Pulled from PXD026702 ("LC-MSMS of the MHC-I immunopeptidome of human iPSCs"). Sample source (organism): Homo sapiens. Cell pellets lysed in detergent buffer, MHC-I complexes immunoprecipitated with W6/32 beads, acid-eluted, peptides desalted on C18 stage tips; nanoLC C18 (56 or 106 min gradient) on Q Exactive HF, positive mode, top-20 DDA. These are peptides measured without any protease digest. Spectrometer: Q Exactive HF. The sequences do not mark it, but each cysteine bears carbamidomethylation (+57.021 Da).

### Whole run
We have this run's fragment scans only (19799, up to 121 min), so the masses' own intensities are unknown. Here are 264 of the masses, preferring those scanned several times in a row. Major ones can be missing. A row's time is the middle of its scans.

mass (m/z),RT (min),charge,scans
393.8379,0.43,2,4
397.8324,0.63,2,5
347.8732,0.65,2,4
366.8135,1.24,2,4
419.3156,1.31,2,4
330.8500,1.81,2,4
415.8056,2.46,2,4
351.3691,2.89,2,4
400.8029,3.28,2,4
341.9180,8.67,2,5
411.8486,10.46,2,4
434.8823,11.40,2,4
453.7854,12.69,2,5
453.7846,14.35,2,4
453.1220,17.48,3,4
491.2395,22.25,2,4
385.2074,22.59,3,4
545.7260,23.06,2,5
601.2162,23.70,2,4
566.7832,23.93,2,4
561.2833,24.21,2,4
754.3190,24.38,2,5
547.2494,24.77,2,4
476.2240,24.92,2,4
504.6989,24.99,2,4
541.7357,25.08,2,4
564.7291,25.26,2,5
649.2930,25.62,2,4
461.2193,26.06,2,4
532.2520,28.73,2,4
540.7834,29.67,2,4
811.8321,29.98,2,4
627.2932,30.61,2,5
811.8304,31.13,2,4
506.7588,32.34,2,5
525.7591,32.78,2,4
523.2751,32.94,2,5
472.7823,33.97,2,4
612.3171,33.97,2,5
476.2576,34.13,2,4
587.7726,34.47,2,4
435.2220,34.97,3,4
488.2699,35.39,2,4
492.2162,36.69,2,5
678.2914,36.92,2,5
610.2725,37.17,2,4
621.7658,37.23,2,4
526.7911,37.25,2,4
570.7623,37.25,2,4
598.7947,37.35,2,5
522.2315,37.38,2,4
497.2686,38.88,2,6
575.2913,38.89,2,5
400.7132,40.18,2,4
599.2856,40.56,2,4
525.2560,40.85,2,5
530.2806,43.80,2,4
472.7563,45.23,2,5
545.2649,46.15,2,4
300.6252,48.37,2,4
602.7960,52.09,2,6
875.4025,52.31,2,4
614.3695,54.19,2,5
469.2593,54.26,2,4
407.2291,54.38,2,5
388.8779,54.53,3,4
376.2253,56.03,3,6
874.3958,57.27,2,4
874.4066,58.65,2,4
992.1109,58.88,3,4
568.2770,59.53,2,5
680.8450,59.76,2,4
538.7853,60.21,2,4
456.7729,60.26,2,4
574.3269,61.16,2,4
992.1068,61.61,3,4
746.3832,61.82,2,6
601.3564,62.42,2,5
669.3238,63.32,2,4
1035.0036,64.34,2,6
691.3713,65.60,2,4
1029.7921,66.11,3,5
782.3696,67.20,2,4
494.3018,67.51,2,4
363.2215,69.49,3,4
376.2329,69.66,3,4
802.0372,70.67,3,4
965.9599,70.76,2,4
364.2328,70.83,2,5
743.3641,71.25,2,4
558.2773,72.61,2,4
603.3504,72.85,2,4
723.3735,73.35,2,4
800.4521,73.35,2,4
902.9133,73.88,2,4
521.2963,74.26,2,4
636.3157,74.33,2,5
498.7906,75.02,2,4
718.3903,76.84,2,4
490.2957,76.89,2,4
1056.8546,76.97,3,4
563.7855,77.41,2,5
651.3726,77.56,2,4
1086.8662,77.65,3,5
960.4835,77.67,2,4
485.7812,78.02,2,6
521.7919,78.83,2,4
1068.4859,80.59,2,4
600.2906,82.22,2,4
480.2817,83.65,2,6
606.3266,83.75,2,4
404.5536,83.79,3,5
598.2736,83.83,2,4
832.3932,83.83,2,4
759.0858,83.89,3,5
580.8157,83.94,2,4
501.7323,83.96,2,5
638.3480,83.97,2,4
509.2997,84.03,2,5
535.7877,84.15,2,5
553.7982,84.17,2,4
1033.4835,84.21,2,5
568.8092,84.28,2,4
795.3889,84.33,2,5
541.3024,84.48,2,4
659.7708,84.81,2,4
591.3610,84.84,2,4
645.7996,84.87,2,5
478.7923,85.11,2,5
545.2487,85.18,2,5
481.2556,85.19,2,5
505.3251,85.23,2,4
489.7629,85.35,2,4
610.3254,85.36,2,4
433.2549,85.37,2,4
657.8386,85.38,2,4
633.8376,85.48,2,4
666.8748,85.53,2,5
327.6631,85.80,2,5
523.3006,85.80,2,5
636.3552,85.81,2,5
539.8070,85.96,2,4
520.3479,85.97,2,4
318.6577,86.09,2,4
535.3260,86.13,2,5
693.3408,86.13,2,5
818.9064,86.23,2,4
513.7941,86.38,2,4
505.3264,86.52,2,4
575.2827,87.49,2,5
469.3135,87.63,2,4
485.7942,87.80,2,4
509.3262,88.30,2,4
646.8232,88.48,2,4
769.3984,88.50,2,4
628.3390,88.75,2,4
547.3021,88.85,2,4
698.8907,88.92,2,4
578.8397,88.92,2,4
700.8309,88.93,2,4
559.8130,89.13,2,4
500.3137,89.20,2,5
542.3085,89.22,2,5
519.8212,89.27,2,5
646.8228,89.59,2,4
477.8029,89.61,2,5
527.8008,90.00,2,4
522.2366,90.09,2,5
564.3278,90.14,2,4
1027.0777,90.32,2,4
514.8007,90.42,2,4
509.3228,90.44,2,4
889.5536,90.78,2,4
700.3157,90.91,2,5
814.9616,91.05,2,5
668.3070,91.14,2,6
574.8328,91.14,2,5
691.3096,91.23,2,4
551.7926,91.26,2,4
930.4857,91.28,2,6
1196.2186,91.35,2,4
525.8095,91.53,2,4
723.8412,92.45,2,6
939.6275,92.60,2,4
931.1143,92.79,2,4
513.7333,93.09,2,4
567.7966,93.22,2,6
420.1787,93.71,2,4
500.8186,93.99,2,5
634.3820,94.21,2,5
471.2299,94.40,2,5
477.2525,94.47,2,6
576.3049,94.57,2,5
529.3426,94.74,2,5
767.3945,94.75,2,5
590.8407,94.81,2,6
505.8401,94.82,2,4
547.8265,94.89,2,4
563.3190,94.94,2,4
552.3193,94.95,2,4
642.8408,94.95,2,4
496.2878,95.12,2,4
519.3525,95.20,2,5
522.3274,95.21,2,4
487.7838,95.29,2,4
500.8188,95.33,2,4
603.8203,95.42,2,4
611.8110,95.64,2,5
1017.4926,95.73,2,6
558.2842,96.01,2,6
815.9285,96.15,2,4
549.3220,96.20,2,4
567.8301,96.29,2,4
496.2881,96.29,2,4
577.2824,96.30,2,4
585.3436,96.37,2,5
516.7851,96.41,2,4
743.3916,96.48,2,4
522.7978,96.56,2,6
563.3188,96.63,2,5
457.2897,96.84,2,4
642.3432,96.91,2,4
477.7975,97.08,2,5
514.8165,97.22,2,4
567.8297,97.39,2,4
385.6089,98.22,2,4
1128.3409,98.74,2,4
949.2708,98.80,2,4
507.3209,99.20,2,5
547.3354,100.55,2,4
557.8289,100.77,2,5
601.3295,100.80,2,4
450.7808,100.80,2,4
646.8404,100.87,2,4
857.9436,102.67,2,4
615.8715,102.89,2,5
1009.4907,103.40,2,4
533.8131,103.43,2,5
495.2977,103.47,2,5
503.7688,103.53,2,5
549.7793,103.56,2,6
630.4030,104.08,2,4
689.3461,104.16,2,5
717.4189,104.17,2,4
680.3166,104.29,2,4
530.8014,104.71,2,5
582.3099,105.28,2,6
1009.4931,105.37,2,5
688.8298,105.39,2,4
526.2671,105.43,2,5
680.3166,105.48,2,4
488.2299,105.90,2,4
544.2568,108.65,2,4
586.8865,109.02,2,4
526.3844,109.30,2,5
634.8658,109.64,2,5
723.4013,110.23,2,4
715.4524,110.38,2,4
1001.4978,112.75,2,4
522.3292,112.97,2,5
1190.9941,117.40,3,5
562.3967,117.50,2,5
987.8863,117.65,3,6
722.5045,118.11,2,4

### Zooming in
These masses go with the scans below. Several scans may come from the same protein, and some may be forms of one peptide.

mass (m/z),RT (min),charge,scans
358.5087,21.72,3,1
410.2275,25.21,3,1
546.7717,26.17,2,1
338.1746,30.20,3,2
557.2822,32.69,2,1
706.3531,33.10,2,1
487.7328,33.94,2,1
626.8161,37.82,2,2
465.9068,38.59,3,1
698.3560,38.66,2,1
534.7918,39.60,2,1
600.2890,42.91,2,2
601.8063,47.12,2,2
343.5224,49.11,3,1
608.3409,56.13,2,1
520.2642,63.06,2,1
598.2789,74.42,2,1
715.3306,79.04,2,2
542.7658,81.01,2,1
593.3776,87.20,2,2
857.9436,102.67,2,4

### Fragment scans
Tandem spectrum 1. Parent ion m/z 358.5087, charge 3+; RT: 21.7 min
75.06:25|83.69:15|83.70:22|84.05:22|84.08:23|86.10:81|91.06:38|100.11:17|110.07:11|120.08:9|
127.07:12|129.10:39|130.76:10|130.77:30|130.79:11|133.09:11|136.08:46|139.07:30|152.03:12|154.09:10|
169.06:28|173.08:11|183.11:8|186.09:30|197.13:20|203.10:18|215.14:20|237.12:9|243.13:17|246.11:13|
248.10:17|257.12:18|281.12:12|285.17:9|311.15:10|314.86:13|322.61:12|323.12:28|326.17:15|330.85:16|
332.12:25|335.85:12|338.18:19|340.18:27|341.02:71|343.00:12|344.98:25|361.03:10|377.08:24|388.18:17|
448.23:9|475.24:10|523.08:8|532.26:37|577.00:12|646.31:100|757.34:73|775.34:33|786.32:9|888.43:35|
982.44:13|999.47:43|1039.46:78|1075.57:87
Peak annotations: y5 at 646.31 | immonium L/I at 86.10 | y6-H2O at 757.34 | immonium Y at 136.08 | y8-NH3 at 999.47 | y4 at 532.26 | y7 at 888.43 | y6 at 775.34 | b2 at 186.09 | b2-NH3 at 169.06 | immonium E-H2O at 84.05 | y2 at 338.18 | y6++ at 388.18 | immonium H at 110.07 | y3 at 475.24
Candidates, best first:
- GQIENGHRY (confident)
Protein: Tetratricopeptide repeat protein 17 (TTC17, Q96AE7)

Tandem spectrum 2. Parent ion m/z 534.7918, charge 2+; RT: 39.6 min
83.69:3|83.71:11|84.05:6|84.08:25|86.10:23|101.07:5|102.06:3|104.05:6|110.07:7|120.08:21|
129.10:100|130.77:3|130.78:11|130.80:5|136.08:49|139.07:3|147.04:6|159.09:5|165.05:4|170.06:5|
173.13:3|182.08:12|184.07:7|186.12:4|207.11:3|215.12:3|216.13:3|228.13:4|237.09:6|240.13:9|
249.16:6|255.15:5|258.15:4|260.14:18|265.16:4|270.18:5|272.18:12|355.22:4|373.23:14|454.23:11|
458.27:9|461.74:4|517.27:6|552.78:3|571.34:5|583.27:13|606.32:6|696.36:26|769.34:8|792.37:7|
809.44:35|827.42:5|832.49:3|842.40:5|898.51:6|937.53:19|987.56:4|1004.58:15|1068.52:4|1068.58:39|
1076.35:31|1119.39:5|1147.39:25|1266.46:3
Peak annotations: immonium Y at 136.08 | p at 1068.58 | y7 at 809.44 | y6 at 696.36 | immonium K-NH3 at 84.08 | immonium L/I at 86.10 | y8 at 937.53 | b2 at 260.14 | b3 at 373.23 | y5 at 583.27 | y1 at 182.08 | y4 at 454.23 | immonium E-H2O at 84.05 | immonium M at 104.05 | b3-H2O at 355.22 | immonium E at 102.06
Candidates, best first:
- MKIIEKSGY (confident)
Protein: AP-1 complex subunit mu-2 (AP1M2, Q9Y6Q5)

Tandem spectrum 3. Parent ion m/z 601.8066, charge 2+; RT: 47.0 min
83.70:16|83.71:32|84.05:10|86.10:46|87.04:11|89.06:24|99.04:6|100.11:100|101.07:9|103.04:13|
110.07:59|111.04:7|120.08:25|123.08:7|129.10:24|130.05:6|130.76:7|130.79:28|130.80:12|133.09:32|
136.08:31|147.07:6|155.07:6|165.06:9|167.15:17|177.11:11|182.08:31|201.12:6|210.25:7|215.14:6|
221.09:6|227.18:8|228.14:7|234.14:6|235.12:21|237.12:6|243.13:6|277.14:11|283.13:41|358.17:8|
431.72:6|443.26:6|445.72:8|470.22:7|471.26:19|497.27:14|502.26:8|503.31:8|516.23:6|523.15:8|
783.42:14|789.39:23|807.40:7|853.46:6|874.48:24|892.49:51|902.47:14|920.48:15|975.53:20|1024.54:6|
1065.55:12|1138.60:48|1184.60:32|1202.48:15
Peak annotations: immonium H at 110.07 | a8 at 892.49 | immonium L/I at 86.10 | y2 at 283.13 | immonium Y at 136.08 | y1 at 182.08 | b7-H2O at 789.39 | b2 at 235.12 | b8 at 920.48 | b8-H2O at 902.47 | y9 at 1065.55 | immonium E-H2O at 84.05 | b9-H2O++ at 502.26 | b7 at 807.40 | internal PDEK at 470.22 | y7 at 853.46
Candidates, best first:
- HPDEKSIITY (fairly confident)
Protein: Spectrin beta chain, non-erythrocytic 1 (SPTBN1, Q01082)

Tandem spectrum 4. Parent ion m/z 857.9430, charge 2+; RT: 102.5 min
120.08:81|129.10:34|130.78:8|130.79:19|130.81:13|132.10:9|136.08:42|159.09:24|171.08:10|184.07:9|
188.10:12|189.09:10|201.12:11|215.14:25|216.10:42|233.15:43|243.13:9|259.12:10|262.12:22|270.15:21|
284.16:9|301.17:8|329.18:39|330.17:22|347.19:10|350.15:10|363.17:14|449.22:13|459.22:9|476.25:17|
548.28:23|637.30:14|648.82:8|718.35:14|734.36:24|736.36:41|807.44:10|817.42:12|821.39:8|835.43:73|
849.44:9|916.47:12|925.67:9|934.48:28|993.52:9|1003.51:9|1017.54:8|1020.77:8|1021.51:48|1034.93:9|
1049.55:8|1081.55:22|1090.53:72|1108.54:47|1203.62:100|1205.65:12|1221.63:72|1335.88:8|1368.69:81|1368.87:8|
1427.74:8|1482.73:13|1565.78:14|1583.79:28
Peak annotations: b11-H2O at 1203.62 | b12 at 1368.69 | immonium F at 120.08 | b8 at 835.43 | b11 at 1221.63 | b10-H2O at 1090.53 | b9 at 1021.51 | b10 at 1108.54 | y2 at 233.15 | internal NT at 216.10 | b7 at 736.36 | y3-H2O at 329.18 | b14 at 1583.79 | y2-H2O at 215.14 | internal PDHVVW at 734.36 | immonium W at 159.09 | internal PDHVV at 548.28 | internal FN at 262.12 | y3-NH3 at 330.17 | b3-H2O at 270.15 | y4-H2O at 476.25 | b6 at 637.30 | internal FNT at 363.17 | b14-H2O at 1565.78 | b7-H2O at 718.35 | internal VPDH at 449.22 | b13 at 1482.73 | internal NT-CO at 188.10 | b8-H2O at 817.42 | internal SL at 201.12 | internal PDH at 350.15 | a8 at 807.44 | b2 at 189.09 | b2-H2O at 171.08 | y3 at 347.19 | b9-H2O at 1003.51 | a9 at 993.52 | internal SVP at 284.16 | p-NH3++ at 849.44 | y1 at 132.10 | y12 at 1427.74
Candidates, best first:
- TSVPDHVVWSLFNTL (confident)
Protein: Interferon-induced transmembrane protein 3 (IFITM3, Q01628) (or a close relative)

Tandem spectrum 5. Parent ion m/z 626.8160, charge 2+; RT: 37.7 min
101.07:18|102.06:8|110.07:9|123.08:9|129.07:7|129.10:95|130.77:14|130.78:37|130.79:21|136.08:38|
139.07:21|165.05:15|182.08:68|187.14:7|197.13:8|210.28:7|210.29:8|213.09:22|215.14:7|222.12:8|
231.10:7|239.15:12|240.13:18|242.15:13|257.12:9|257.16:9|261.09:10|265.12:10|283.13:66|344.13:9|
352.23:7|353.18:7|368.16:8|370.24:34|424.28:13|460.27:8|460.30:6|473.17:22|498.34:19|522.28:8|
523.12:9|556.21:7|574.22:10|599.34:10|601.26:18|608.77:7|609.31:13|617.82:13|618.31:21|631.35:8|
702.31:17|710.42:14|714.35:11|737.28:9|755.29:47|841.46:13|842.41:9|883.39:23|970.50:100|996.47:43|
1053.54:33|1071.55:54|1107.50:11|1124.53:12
Peak annotations: b8 at 970.50 | y1 at 182.08 | y2 at 283.13 | b9 at 1071.55 | y6 at 755.29 | y8 at 996.47 | immonium Y at 136.08 | b3 at 370.24 | b9-H2O at 1053.54 | y7 at 883.39 | internal PD at 213.09 | internal PDME at 473.17 | b4 at 498.34 | immonium Q at 101.07 | b2-NH3 at 240.13 | b6 at 710.42 | internal QI at 242.15 | b7 at 841.46 | b2-H2O at 239.15 | y9 at 1124.53 | y9-NH3 at 1107.50 | y2-H2O at 265.12 | internal PDMET at 574.22 | internal ME at 261.09 | b2 at 257.16 | internal PDM at 344.13 | y6-H2O at 737.28 | immonium E at 102.06 | internal ET at 231.10 | b3-H2O at 352.23
Candidates, best first:
- KQIKPDMETY (confident)
Protein: Pre-mRNA-splicing factor SYF2 (SYF2, O95926)

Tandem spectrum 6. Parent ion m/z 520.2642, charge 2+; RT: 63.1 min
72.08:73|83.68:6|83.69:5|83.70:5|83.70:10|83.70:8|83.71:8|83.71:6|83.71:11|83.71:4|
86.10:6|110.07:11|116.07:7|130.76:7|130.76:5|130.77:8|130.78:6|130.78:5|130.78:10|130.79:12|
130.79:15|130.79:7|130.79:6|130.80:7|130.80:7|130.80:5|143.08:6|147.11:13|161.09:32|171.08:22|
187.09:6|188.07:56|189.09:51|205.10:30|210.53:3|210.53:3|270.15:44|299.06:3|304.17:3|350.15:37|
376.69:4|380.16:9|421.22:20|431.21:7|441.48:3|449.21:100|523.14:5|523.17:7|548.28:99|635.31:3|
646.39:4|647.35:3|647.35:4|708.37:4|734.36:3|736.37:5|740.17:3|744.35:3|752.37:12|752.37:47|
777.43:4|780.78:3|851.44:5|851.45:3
Relative to scan 4, this peptide measures about 675.36 Da lighter. Recurring here: scan 4's b2 and b7. Shifted by that mass: that scan's y12 to 752.37 (y6 here).
Peak annotations: internal VPDH at 449.21 | internal PDHVV at 548.28 | immonium V at 72.08 | b2 at 189.09 | b3-H2O at 270.15 | internal PDH at 350.15 | a2 at 161.09 | y1 at 205.10 | b2-H2O at 171.08 | y6 at 752.37 | immonium H at 110.07 | y7 at 851.44 | b7 at 736.37 | y6++ at 376.69 | a7 at 708.37 | y6-H2O at 734.36 | y2 at 304.17
Candidates, best first:
- TSVPDHVVW (confident)
Protein: Interferon-induced transmembrane protein 3 (IFITM3, Q01628) (or a close relative)

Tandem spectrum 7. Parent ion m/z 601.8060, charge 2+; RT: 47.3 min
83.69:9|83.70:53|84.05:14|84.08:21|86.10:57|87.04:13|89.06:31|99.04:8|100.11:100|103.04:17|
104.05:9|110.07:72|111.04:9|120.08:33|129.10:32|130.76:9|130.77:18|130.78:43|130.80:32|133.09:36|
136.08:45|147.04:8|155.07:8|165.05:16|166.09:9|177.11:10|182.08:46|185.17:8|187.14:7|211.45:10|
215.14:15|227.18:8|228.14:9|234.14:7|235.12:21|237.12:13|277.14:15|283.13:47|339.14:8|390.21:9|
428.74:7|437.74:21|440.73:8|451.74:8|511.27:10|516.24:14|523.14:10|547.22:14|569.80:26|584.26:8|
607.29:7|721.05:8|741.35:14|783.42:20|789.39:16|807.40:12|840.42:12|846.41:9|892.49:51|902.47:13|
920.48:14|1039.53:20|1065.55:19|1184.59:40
The same precursor as scan 3 and at about the same time. The peaks in common include that scan's b2, b7, b8, y1, y2 and y9.
Peak annotations: immonium H at 110.07 | immonium L/I at 86.10 | a8 at 892.49 | y2 at 283.13 | y1 at 182.08 | immonium Y at 136.08 | b2 at 235.12 | immonium K-NH3 at 84.08 | y9 at 1065.55 | b7-H2O at 789.39 | immonium E-H2O at 84.05 | b8 at 920.48 | b8-H2O at 902.47 | b7 at 807.40 | b9++ at 511.27 | b8-H2O++ at 451.74 | b5 at 607.29
Candidates, best first:
- HPDEKSIITY (fairly confident)
Protein: Spectrin beta chain, non-erythrocytic 1 (SPTBN1, Q01082)

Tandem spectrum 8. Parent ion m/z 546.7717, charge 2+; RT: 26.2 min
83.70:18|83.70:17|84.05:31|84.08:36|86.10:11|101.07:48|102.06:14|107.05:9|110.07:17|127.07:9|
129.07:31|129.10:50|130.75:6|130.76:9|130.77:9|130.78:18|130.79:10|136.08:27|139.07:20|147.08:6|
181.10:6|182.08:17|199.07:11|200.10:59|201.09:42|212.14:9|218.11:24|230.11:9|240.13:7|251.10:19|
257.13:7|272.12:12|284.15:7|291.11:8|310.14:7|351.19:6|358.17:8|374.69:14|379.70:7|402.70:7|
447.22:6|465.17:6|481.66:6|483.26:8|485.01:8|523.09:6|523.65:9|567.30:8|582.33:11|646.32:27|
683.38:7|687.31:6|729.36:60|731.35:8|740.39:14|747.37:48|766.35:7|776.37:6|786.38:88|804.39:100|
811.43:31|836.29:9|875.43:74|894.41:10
Peak annotations: b8 at 804.39 | b8-H2O at 786.38 | b9 at 875.43 | b7-H2O at 729.36 | y2-H2O at 200.10 | immonium Q at 101.07 | b7 at 747.37 | y2-NH3 at 201.09 | immonium K-NH3 at 84.08 | immonium Q-NH3 at 84.05 | b9-CH4SO at 811.43 | b6 at 646.32 | y2 at 218.11 | b8-CH4SO at 740.39 | y3-NH3 at 272.12 | b6-CH4SO at 582.33 | internal TGA at 230.11 | b2-CH4SO at 212.14 | internal TGAQ at 358.17 | b5-CH4SO at 483.26 | internal GAQ at 257.13 | b8++ at 402.70 | b7-CH4SO at 683.38 | y5 at 447.22
Candidates, best first:
- KM[Oxidation]VGDVTGAQA (fairly confident)
Protein: Interferon-induced transmembrane protein 3 (IFITM3, Q01628) (or a close relative)

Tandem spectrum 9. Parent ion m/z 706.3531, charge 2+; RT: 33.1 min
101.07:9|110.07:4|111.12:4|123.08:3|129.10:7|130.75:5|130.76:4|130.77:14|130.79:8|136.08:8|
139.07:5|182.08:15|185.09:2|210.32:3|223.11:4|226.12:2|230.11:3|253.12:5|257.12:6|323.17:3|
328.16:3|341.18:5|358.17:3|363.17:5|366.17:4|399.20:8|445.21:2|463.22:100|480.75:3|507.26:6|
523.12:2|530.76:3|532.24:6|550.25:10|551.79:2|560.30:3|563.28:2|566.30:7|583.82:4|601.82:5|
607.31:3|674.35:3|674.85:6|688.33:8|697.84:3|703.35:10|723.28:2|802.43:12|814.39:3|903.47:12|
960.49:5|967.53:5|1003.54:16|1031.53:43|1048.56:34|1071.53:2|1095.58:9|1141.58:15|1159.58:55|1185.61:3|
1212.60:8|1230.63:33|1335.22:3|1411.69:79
Peak annotations: b11 at 1159.58 | b10 at 1031.53 | b12 at 1230.63 | a10 at 1003.54 | b11-H2O at 1141.58 | y1 at 182.08 | b8 at 903.47 | b7 at 802.43 | b6 at 703.35 | b11-CH4SO at 1095.58 | immonium Q at 101.07 | immonium Y at 136.08 | b12-H2O at 1212.60 | internal GAQ at 257.12 | b10-H2O++ at 507.26 | y3-H2O at 363.17 | y2 at 253.12 | b9 at 960.49 | b10-CH4SO at 967.53 | p-CH4SO++ at 674.35 | p-NH3++ at 697.84 | b12-NH3++ at 607.31 | internal TGAQ at 358.17 | b9++ at 480.75 | internal TGA at 230.11 | internal GAQA at 328.16
Candidates, best first:
- RKM[Oxidation]VGDVTGAQAY (confident)
Protein: Interferon-induced transmembrane protein 3 (IFITM3, Q01628) (or a close relative)

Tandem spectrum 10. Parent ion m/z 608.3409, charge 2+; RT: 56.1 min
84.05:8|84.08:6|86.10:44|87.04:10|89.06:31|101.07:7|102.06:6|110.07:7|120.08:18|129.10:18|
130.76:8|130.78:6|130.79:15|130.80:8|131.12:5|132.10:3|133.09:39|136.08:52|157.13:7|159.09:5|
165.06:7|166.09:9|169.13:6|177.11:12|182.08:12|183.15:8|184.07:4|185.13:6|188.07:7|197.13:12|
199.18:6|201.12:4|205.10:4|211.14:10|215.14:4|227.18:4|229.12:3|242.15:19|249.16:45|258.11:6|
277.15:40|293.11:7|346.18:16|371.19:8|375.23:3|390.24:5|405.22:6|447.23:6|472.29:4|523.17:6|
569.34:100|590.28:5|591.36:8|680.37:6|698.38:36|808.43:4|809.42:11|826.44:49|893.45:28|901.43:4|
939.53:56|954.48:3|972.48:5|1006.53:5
Peak annotations: y5 at 569.34 | y8 at 939.53 | immonium Y at 136.08 | y7 at 826.44 | a2 at 249.16 | immonium L/I at 86.10 | b2 at 277.15 | y6 at 698.38 | internal LQ at 242.15 | y7-NH3 at 809.42 | internal LQE at 371.19 | immonium E-H2O at 84.05 | immonium Q at 101.07 | y6-H2O at 680.37 | internal LL-CO at 199.18 | internal QE at 258.11 | immonium E at 102.06 | y7-NH3++ at 405.22 | b3 at 390.24 | internal LL at 227.18 | y7-H2O at 808.43 | y2-H2O at 201.12 | y4 at 472.29 | y3 at 375.23
Candidates, best first:
- YLLQEPPRTV (confident)
Protein: PRKC apoptosis WT1 regulator protein (PAWR, Q96IZ0)

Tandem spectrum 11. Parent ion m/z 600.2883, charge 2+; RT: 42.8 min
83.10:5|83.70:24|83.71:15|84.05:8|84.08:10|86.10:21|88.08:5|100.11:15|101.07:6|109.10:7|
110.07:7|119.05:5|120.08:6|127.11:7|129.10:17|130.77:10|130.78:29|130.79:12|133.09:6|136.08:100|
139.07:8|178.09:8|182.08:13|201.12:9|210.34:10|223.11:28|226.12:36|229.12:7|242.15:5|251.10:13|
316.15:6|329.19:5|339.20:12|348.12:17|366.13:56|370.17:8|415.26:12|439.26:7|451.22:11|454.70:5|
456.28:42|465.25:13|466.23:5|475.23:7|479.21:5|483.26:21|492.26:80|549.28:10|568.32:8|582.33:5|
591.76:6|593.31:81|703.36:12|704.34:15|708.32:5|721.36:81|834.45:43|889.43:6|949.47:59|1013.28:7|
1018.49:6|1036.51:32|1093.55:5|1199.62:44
Peak annotations: immonium Y at 136.08 | y6 at 721.36 | y5 at 593.31 | y4 at 492.26 | y8 at 949.47 | b3 at 366.13 | y7 at 834.45 | y9 at 1036.51 | a2 at 223.11 | immonium L/I at 86.10 | b3-H2O at 348.12 | y6-NH3 at 704.34 | b2 at 251.10 | y1 at 182.08 | y6-H2O at 703.36 | a4 at 451.22 | internal DL-CO at 201.12 | immonium Q-NH3 at 84.05 | y4-NH3 at 475.23 | internal DL at 229.12 | internal SDL at 316.15 | immonium Q at 101.07 | b9 at 1018.49 | b4 at 479.21 | y8-H2O++ at 466.23 | internal LQ at 242.15 | b6 at 708.32
Candidates, best first:
- YSDLQTPGRY (confident)
Protein: Patched domain-containing protein 1 (PTCHD1, Q96NR3)

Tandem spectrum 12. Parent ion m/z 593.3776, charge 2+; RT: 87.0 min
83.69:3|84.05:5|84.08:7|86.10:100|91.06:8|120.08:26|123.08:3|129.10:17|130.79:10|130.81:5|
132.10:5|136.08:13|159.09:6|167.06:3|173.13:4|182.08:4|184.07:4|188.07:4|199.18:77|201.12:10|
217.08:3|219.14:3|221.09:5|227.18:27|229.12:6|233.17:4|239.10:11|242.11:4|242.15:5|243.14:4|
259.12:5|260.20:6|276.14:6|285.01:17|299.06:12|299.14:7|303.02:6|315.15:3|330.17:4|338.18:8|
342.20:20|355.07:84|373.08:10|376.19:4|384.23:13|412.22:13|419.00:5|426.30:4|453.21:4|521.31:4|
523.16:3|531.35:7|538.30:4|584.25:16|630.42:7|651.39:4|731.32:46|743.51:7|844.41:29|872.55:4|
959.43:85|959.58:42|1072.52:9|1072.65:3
Peak annotations: immonium L/I at 86.10 | a2 at 199.18 | y9 at 959.58 | b2 at 227.18 | internal EIV at 342.20 | y6 at 630.42 | immonium K-NH3 at 84.08 | y5 at 531.35 | y7 at 743.51 | y2 at 260.20 | y1 at 132.10 | immonium E-H2O at 84.05 | internal LSE at 330.17 | y8 at 872.55 | y10 at 1072.65
Candidates, best first:
- LLSEIVGTIKL (confident)
Protein: AP-1 complex subunit mu-2 (AP1M2, Q9Y6Q5)

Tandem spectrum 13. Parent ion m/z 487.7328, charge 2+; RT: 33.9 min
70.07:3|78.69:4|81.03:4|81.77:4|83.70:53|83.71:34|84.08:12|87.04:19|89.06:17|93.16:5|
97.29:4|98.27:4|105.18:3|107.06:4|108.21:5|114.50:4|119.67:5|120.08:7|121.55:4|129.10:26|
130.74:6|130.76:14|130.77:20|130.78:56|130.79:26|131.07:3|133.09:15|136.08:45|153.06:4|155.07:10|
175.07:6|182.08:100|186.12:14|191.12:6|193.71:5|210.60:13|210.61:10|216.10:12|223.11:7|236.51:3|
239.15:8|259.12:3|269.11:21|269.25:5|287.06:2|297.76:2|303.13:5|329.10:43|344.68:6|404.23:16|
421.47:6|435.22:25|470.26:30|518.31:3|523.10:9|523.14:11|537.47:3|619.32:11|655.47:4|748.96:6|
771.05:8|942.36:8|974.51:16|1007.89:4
Peak annotations: y1 at 182.08 | immonium Y at 136.08 | y2 at 269.11 | b4 at 404.23 | b2 at 186.12 | immonium K-NH3 at 84.08 | b6 at 619.32 | b3-H2O at 239.15 | immonium F at 120.08 | b7-H2O++ at 344.68 | internal SQS at 303.13
Candidates, best first:
- GKAFSQSSY (fairly confident)
Protein: Zinc finger protein 397 (ZNF397, Q8NF99) (or a close relative)

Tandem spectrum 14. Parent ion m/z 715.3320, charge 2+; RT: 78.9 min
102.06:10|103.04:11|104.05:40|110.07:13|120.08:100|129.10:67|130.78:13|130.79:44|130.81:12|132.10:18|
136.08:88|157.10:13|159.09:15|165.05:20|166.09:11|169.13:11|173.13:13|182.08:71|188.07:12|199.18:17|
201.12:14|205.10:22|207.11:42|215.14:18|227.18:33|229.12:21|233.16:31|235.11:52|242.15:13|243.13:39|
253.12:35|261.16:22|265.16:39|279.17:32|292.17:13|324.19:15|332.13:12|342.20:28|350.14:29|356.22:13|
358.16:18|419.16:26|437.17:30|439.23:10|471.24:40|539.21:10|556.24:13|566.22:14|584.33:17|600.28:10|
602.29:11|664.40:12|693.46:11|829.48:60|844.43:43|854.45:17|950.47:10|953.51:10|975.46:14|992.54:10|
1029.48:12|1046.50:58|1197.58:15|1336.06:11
Peak annotations: immonium F at 120.08 | immonium Y at 136.08 | y1 at 182.08 | b10 at 1046.50 | y2-H2O at 235.11 | b8 at 844.43 | immonium M at 104.05 | y2 at 253.12 | a2 at 233.16 | b2 at 261.16 | b9 at 975.46 | b10-NH3 at 1029.48 | internal PVSNMA at 600.28
Candidates, best first:
- FLADPVSNMAMAY (confident)
Protein: Protein YIF1B (YIF1B, Q5BJH7)

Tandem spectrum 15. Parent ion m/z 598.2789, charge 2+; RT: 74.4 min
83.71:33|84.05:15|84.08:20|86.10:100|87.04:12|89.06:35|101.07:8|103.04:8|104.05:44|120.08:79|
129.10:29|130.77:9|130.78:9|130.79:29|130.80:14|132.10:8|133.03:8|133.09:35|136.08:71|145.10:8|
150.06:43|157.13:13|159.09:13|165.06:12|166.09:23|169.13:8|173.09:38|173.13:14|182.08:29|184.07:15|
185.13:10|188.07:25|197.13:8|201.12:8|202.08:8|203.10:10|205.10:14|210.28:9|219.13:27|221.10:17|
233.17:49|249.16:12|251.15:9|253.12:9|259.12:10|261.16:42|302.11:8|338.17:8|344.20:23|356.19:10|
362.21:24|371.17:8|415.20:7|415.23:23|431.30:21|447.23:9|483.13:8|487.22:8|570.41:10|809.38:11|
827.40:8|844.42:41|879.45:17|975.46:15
Relative to scan 14, the neutral mass is about 234.11 Da lighter. The peaks in common include that scan's b2, b8 and b9.
Peak annotations: immonium L/I at 86.10 | immonium F at 120.08 | a2 at 233.17 | immonium M at 104.05 | y1 at 150.06 | b2 at 261.16 | b8 at 844.42 | y2 at 221.10 | b9 at 975.46 | b4 at 447.23 | b8-NH3 at 827.40
Candidates, best first:
- FLADPVSNMAM (confident)
Protein: Protein YIF1B (YIF1B, Q5BJH7)

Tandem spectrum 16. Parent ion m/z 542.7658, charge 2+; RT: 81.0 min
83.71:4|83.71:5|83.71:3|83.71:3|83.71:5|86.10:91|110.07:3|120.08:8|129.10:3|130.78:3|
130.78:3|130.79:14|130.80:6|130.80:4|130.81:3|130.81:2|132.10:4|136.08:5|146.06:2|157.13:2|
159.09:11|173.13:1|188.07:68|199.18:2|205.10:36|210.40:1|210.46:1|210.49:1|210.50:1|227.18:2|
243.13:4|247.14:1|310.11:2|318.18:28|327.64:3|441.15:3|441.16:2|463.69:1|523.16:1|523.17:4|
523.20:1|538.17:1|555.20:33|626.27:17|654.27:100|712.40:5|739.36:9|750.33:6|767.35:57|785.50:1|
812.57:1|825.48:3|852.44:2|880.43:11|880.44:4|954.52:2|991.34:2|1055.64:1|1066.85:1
Peak annotations: b6 at 654.27 | immonium L/I at 86.10 | b7 at 767.35 | y1 at 205.10 | b5 at 555.20 | y2 at 318.18 | a6 at 626.27 | b8 at 880.43 | immonium W at 159.09 | a7 at 739.36 | b7-NH3 at 750.33 | b6++ at 327.64 | b4 at 441.15 | immonium H at 110.07 | b3 at 310.11 | internal IL-CO at 199.18 | a8 at 852.44 | internal IL at 227.18 | b5-NH3 at 538.17
Candidates, best first:
- HGDMNVILW (confident)
Protein: NAD(P)H dehydrogenase [quinone] 1 (NQO1, P15559)

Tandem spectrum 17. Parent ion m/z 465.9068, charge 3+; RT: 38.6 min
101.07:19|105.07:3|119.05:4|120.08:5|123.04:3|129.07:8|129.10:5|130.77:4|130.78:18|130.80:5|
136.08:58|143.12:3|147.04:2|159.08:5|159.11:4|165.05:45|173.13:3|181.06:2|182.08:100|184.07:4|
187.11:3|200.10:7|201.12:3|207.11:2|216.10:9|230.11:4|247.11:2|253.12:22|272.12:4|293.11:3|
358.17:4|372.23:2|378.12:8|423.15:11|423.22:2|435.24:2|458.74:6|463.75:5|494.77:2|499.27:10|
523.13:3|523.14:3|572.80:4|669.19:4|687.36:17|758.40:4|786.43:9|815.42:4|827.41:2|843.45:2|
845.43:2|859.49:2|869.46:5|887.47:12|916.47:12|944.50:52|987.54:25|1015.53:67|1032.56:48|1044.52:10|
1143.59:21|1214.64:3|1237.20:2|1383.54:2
Against scan 9, the neutral mass is about 15.99 Da lighter. Shared peaks include that scan's y1 and y2. Shifted by that mass: that scan's b6 to 687.36, b7 to 786.43, b8 to 887.47, b9 to 944.50, b10 to 1015.53.
Peak annotations: y1 at 182.08 | b10 at 1015.53 | immonium Y at 136.08 | b9 at 944.50 | a10 at 987.54 | y2 at 253.12 | b11 at 1143.59 | immonium Q at 101.07 | b6 at 687.36 | b8 at 887.47 | b10-H2O++ at 499.27 | b7 at 786.43 | internal GA at 129.07 | internal AQ at 200.10 | internal TG at 159.08 | b8-H2O at 869.46 | b9-H2O++ at 463.75 | internal TGA at 230.11 | internal TGAQ at 358.17 | internal VGD at 272.12 | internal VT at 201.12 | internal VT-CO at 173.13 | b12 at 1214.64 | a8 at 859.49 | b8-H2O++ at 435.24
Candidates, best first:
- RKMVGDVTGAQAY (confident)
Protein: Interferon-induced transmembrane protein 3 (IFITM3, Q01628) (or a close relative)

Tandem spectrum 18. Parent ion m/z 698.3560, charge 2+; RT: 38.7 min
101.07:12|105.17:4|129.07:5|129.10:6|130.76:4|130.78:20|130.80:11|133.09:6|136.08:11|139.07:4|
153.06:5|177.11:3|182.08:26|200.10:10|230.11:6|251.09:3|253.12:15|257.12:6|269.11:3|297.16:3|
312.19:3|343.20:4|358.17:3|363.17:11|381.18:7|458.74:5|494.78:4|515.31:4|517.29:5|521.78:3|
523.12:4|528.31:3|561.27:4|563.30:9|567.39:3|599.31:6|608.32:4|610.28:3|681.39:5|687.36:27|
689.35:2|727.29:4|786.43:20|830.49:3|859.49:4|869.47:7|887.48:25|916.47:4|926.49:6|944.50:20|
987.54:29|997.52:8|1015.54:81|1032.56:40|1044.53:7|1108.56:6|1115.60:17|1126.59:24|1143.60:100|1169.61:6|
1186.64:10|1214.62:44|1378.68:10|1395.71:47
Same neutral mass as scan 17, in a different charge state and at about the same time. The peaks in common include that scan's b7, b8, b9, b10, b11, b12, y1 and y2.
Peak annotations: b11 at 1143.60 | b10 at 1015.54 | p at 1395.71 | b12 at 1214.62 | a10 at 987.54 | b6 at 687.36 | y1 at 182.08 | b8 at 887.48 | b7 at 786.43 | b9 at 944.50 | a11 at 1115.60 | y2 at 253.12 | immonium Q at 101.07 | immonium Y at 136.08 | y3-H2O at 363.17 | internal AQ at 200.10 | a12 at 1186.64 | b11-H2O++ at 563.30 | b10-H2O at 997.52 | y3 at 381.18 | b8-H2O at 869.47 | internal TGA at 230.11 | b12-NH3++ at 599.31 | b9-H2O at 926.49 | internal GAQ at 257.12 | internal GA at 129.07 | a8 at 859.49 | b4 at 515.31 | internal TGAQ at 358.17 | y6 at 610.28 | p-H2O++ at 689.35
Candidates, best first:
- RKMVGDVTGAQAY (confident)
Protein: Interferon-induced transmembrane protein 3 (IFITM3, Q01628) (or a close relative)

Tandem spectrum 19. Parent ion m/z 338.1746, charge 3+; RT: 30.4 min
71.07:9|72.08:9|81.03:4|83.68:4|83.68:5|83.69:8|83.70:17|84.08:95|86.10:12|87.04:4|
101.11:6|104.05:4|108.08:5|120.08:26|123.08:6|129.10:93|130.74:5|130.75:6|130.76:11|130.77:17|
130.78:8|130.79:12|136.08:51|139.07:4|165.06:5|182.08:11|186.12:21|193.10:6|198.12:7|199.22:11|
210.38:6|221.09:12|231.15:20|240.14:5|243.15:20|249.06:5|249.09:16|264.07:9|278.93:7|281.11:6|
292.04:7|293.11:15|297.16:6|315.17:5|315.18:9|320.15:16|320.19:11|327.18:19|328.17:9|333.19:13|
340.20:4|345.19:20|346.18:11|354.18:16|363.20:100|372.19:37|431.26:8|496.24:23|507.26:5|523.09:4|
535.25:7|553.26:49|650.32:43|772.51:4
Peak annotations: b3 at 363.20 | immonium K-NH3 at 84.08 | immonium Y at 136.08 | y5 at 553.26 | y6 at 650.32 | internal GGKE at 372.19 | immonium F at 120.08 | y4 at 496.24 | b3-H2O at 345.19 | internal GGK at 243.15 | y2-H2O at 293.11 | b3-NH3 at 346.18 | y1 at 182.08 | b2-H2O at 198.12 | y5-H2O at 535.25 | internal GKE-H2O at 297.16 | a1 at 101.11 | internal GKE at 315.17 | internal PGGK at 340.20
Candidates, best first:
- KSFPGGKEY (confident)
Protein: AP-1 complex subunit mu-2 (AP1M2, Q9Y6Q5) (or a close relative)

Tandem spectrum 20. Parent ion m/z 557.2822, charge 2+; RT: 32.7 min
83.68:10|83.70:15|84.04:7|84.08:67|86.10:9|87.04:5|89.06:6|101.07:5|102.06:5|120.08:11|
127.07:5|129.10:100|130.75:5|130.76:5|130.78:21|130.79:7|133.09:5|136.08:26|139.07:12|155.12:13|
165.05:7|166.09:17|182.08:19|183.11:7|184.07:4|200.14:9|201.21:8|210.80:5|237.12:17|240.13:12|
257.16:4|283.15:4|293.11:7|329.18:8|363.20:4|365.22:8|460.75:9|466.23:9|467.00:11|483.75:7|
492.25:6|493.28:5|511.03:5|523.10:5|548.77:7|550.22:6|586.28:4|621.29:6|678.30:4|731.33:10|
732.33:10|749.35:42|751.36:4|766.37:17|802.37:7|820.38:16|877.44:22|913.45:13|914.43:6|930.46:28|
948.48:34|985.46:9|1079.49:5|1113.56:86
Peak annotations: p at 1113.56 | immonium K-NH3 at 84.08 | b6 at 749.35 | b8 at 948.48 | immonium Y at 136.08 | b7 at 877.44 | y1 at 166.09 | y2 at 237.12 | immonium F at 120.08 | b6-NH3 at 732.33 | b6-H2O at 731.33 | b8-NH3++ at 466.23 | y8 at 985.46 | b2 at 200.14 | y3 at 365.22 | immonium E-H2O at 84.04 | b2-NH3 at 183.11 | p-NH3++ at 548.77 | b4 at 492.25 | b5 at 621.29 | internal YEEQ at 550.22 | y7 at 914.43 | immonium E at 102.06 | immonium Q at 101.07 | y4 at 493.28 | y6 at 751.36 | b3 at 363.20
Candidates, best first:
- KAYEEQKAF (confident)
Protein: Kinesin-like protein KIF18A (KIF18A, Q8NI77)

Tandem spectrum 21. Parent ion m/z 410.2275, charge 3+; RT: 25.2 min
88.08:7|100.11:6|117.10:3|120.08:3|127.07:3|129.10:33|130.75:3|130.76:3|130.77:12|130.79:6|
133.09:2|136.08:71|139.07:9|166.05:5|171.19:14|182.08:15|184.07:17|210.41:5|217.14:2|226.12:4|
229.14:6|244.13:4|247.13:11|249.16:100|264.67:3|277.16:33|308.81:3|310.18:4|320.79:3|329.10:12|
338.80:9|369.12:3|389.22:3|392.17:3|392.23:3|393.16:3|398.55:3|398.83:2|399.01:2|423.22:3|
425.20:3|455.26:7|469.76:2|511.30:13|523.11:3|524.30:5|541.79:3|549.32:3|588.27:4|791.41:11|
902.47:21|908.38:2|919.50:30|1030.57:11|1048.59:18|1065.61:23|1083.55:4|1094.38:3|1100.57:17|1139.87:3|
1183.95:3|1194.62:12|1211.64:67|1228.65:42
Peak annotations: immonium Y at 136.08 | b2++ at 129.10 | b7 at 919.50 | b7-NH3 at 902.47 | y8 at 1100.57 | y1 at 182.08 | b4-NH3 at 511.30 | b8-NH3 at 1030.57 | b8++ at 524.30 | y8-NH3 at 1083.55 | y4 at 588.27 | y2 at 310.18 | y3 at 425.20 | y8-H2O++ at 541.79 | b4++ at 264.67
Candidates, best first:
- KKRDIYDKY (confident)
Protein: DnaJ homolog subfamily B member 6 (DNAJB6, O75190)

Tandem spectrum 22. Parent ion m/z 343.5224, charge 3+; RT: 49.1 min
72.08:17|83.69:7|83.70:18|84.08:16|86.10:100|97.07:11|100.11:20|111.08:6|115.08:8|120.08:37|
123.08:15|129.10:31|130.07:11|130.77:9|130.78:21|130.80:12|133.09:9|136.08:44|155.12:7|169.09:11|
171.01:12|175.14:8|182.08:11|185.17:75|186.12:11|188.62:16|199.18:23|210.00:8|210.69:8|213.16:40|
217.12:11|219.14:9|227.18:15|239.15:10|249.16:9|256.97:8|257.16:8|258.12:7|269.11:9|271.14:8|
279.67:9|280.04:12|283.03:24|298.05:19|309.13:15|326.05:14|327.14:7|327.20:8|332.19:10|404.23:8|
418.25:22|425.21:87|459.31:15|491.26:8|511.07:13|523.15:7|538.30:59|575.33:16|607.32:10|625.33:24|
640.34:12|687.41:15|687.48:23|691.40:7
Peak annotations: immonium L/I at 86.10 | y3 at 425.21 | y4 at 538.30 | immonium Y at 136.08 | immonium F at 120.08 | y5 at 625.33 | immonium K-NH3 at 84.08 | y1 at 182.08 | b2 at 186.12 | y5-H2O at 607.32 | b3-H2O at 239.15 | y2 at 269.11 | b3 at 257.16 | b5 at 491.26 | b4 at 404.23
Candidates, best first:
- GKAFSLRSY (confident)
Protein: Zinc finger protein 397 (ZNF397, Q8NF99)

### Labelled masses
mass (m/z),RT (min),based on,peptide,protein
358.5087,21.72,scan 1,GQIENGHRY,TTC17
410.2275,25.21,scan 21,KKRDIYDKY,DNAJB6
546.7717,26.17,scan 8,KM[Oxidation]VGDVTGAQA,IFITM3 (or a close relative)
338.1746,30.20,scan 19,KSFPGGKEY,AP1M2 (or a close relative)
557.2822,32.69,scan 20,KAYEEQKAF,KIF18A
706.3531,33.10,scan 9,RKM[Oxidation]VGDVTGAQAY,IFITM3 (or a close relative)
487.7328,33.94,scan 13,GKAFSQSSY,ZNF397 (or a close relative)
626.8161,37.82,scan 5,KQIKPDMETY,SYF2
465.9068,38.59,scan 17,RKMVGDVTGAQAY,IFITM3 (or a close relative)
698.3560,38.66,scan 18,RKMVGDVTGAQAY,IFITM3 (or a close relative)
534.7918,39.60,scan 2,MKIIEKSGY,AP1M2
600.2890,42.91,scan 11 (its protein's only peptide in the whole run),YSDLQTPGRY,PTCHD1 (rests on one peptide)
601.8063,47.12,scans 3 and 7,HPDEKSIITY,SPTBN1
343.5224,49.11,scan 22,GKAFSLRSY,ZNF397
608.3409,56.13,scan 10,YLLQEPPRTV,PAWR
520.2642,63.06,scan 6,TSVPDHVVW,IFITM3 (or a close relative)
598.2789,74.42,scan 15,FLADPVSNMAM,YIF1B
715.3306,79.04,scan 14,FLADPVSNMAMAY,YIF1B
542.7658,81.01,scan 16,HGDMNVILW,NQO1
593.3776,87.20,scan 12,LLSEIVGTIKL,AP1M2
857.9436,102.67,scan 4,TSVPDHVVWSLFNTL,IFITM3 (or a close relative)

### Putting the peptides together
- Scans 2, 12 and 19: 3 peptides of AP-1 complex subunit mu-2 (AP1M2, Q9Y6Q5). These scans cover residues 190-200, 346-354 and 395-403 of its 423 residues. 1 of the peptides could also come from a close relative.
- Scans 4, 6, 8, 9, 17 and 18: 4 peptides of Interferon-induced transmembrane protein 3 (IFITM3, Q01628). These scans cover residues 52-66 and 87-99 of its 133 residues. Each could also come from a close relative.
- Scans 13 and 22: 2 peptides of Zinc finger protein 397 (ZNF397, Q8NF99). These scans cover residues 319-327 and 375-383 of its 534 residues. 1 of the peptides could also come from a close relative.
- Scans 14 and 15: 2 peptides of Protein YIF1B (YIF1B, Q5BJH7). These scans cover residues 72-84 of its 314 residues.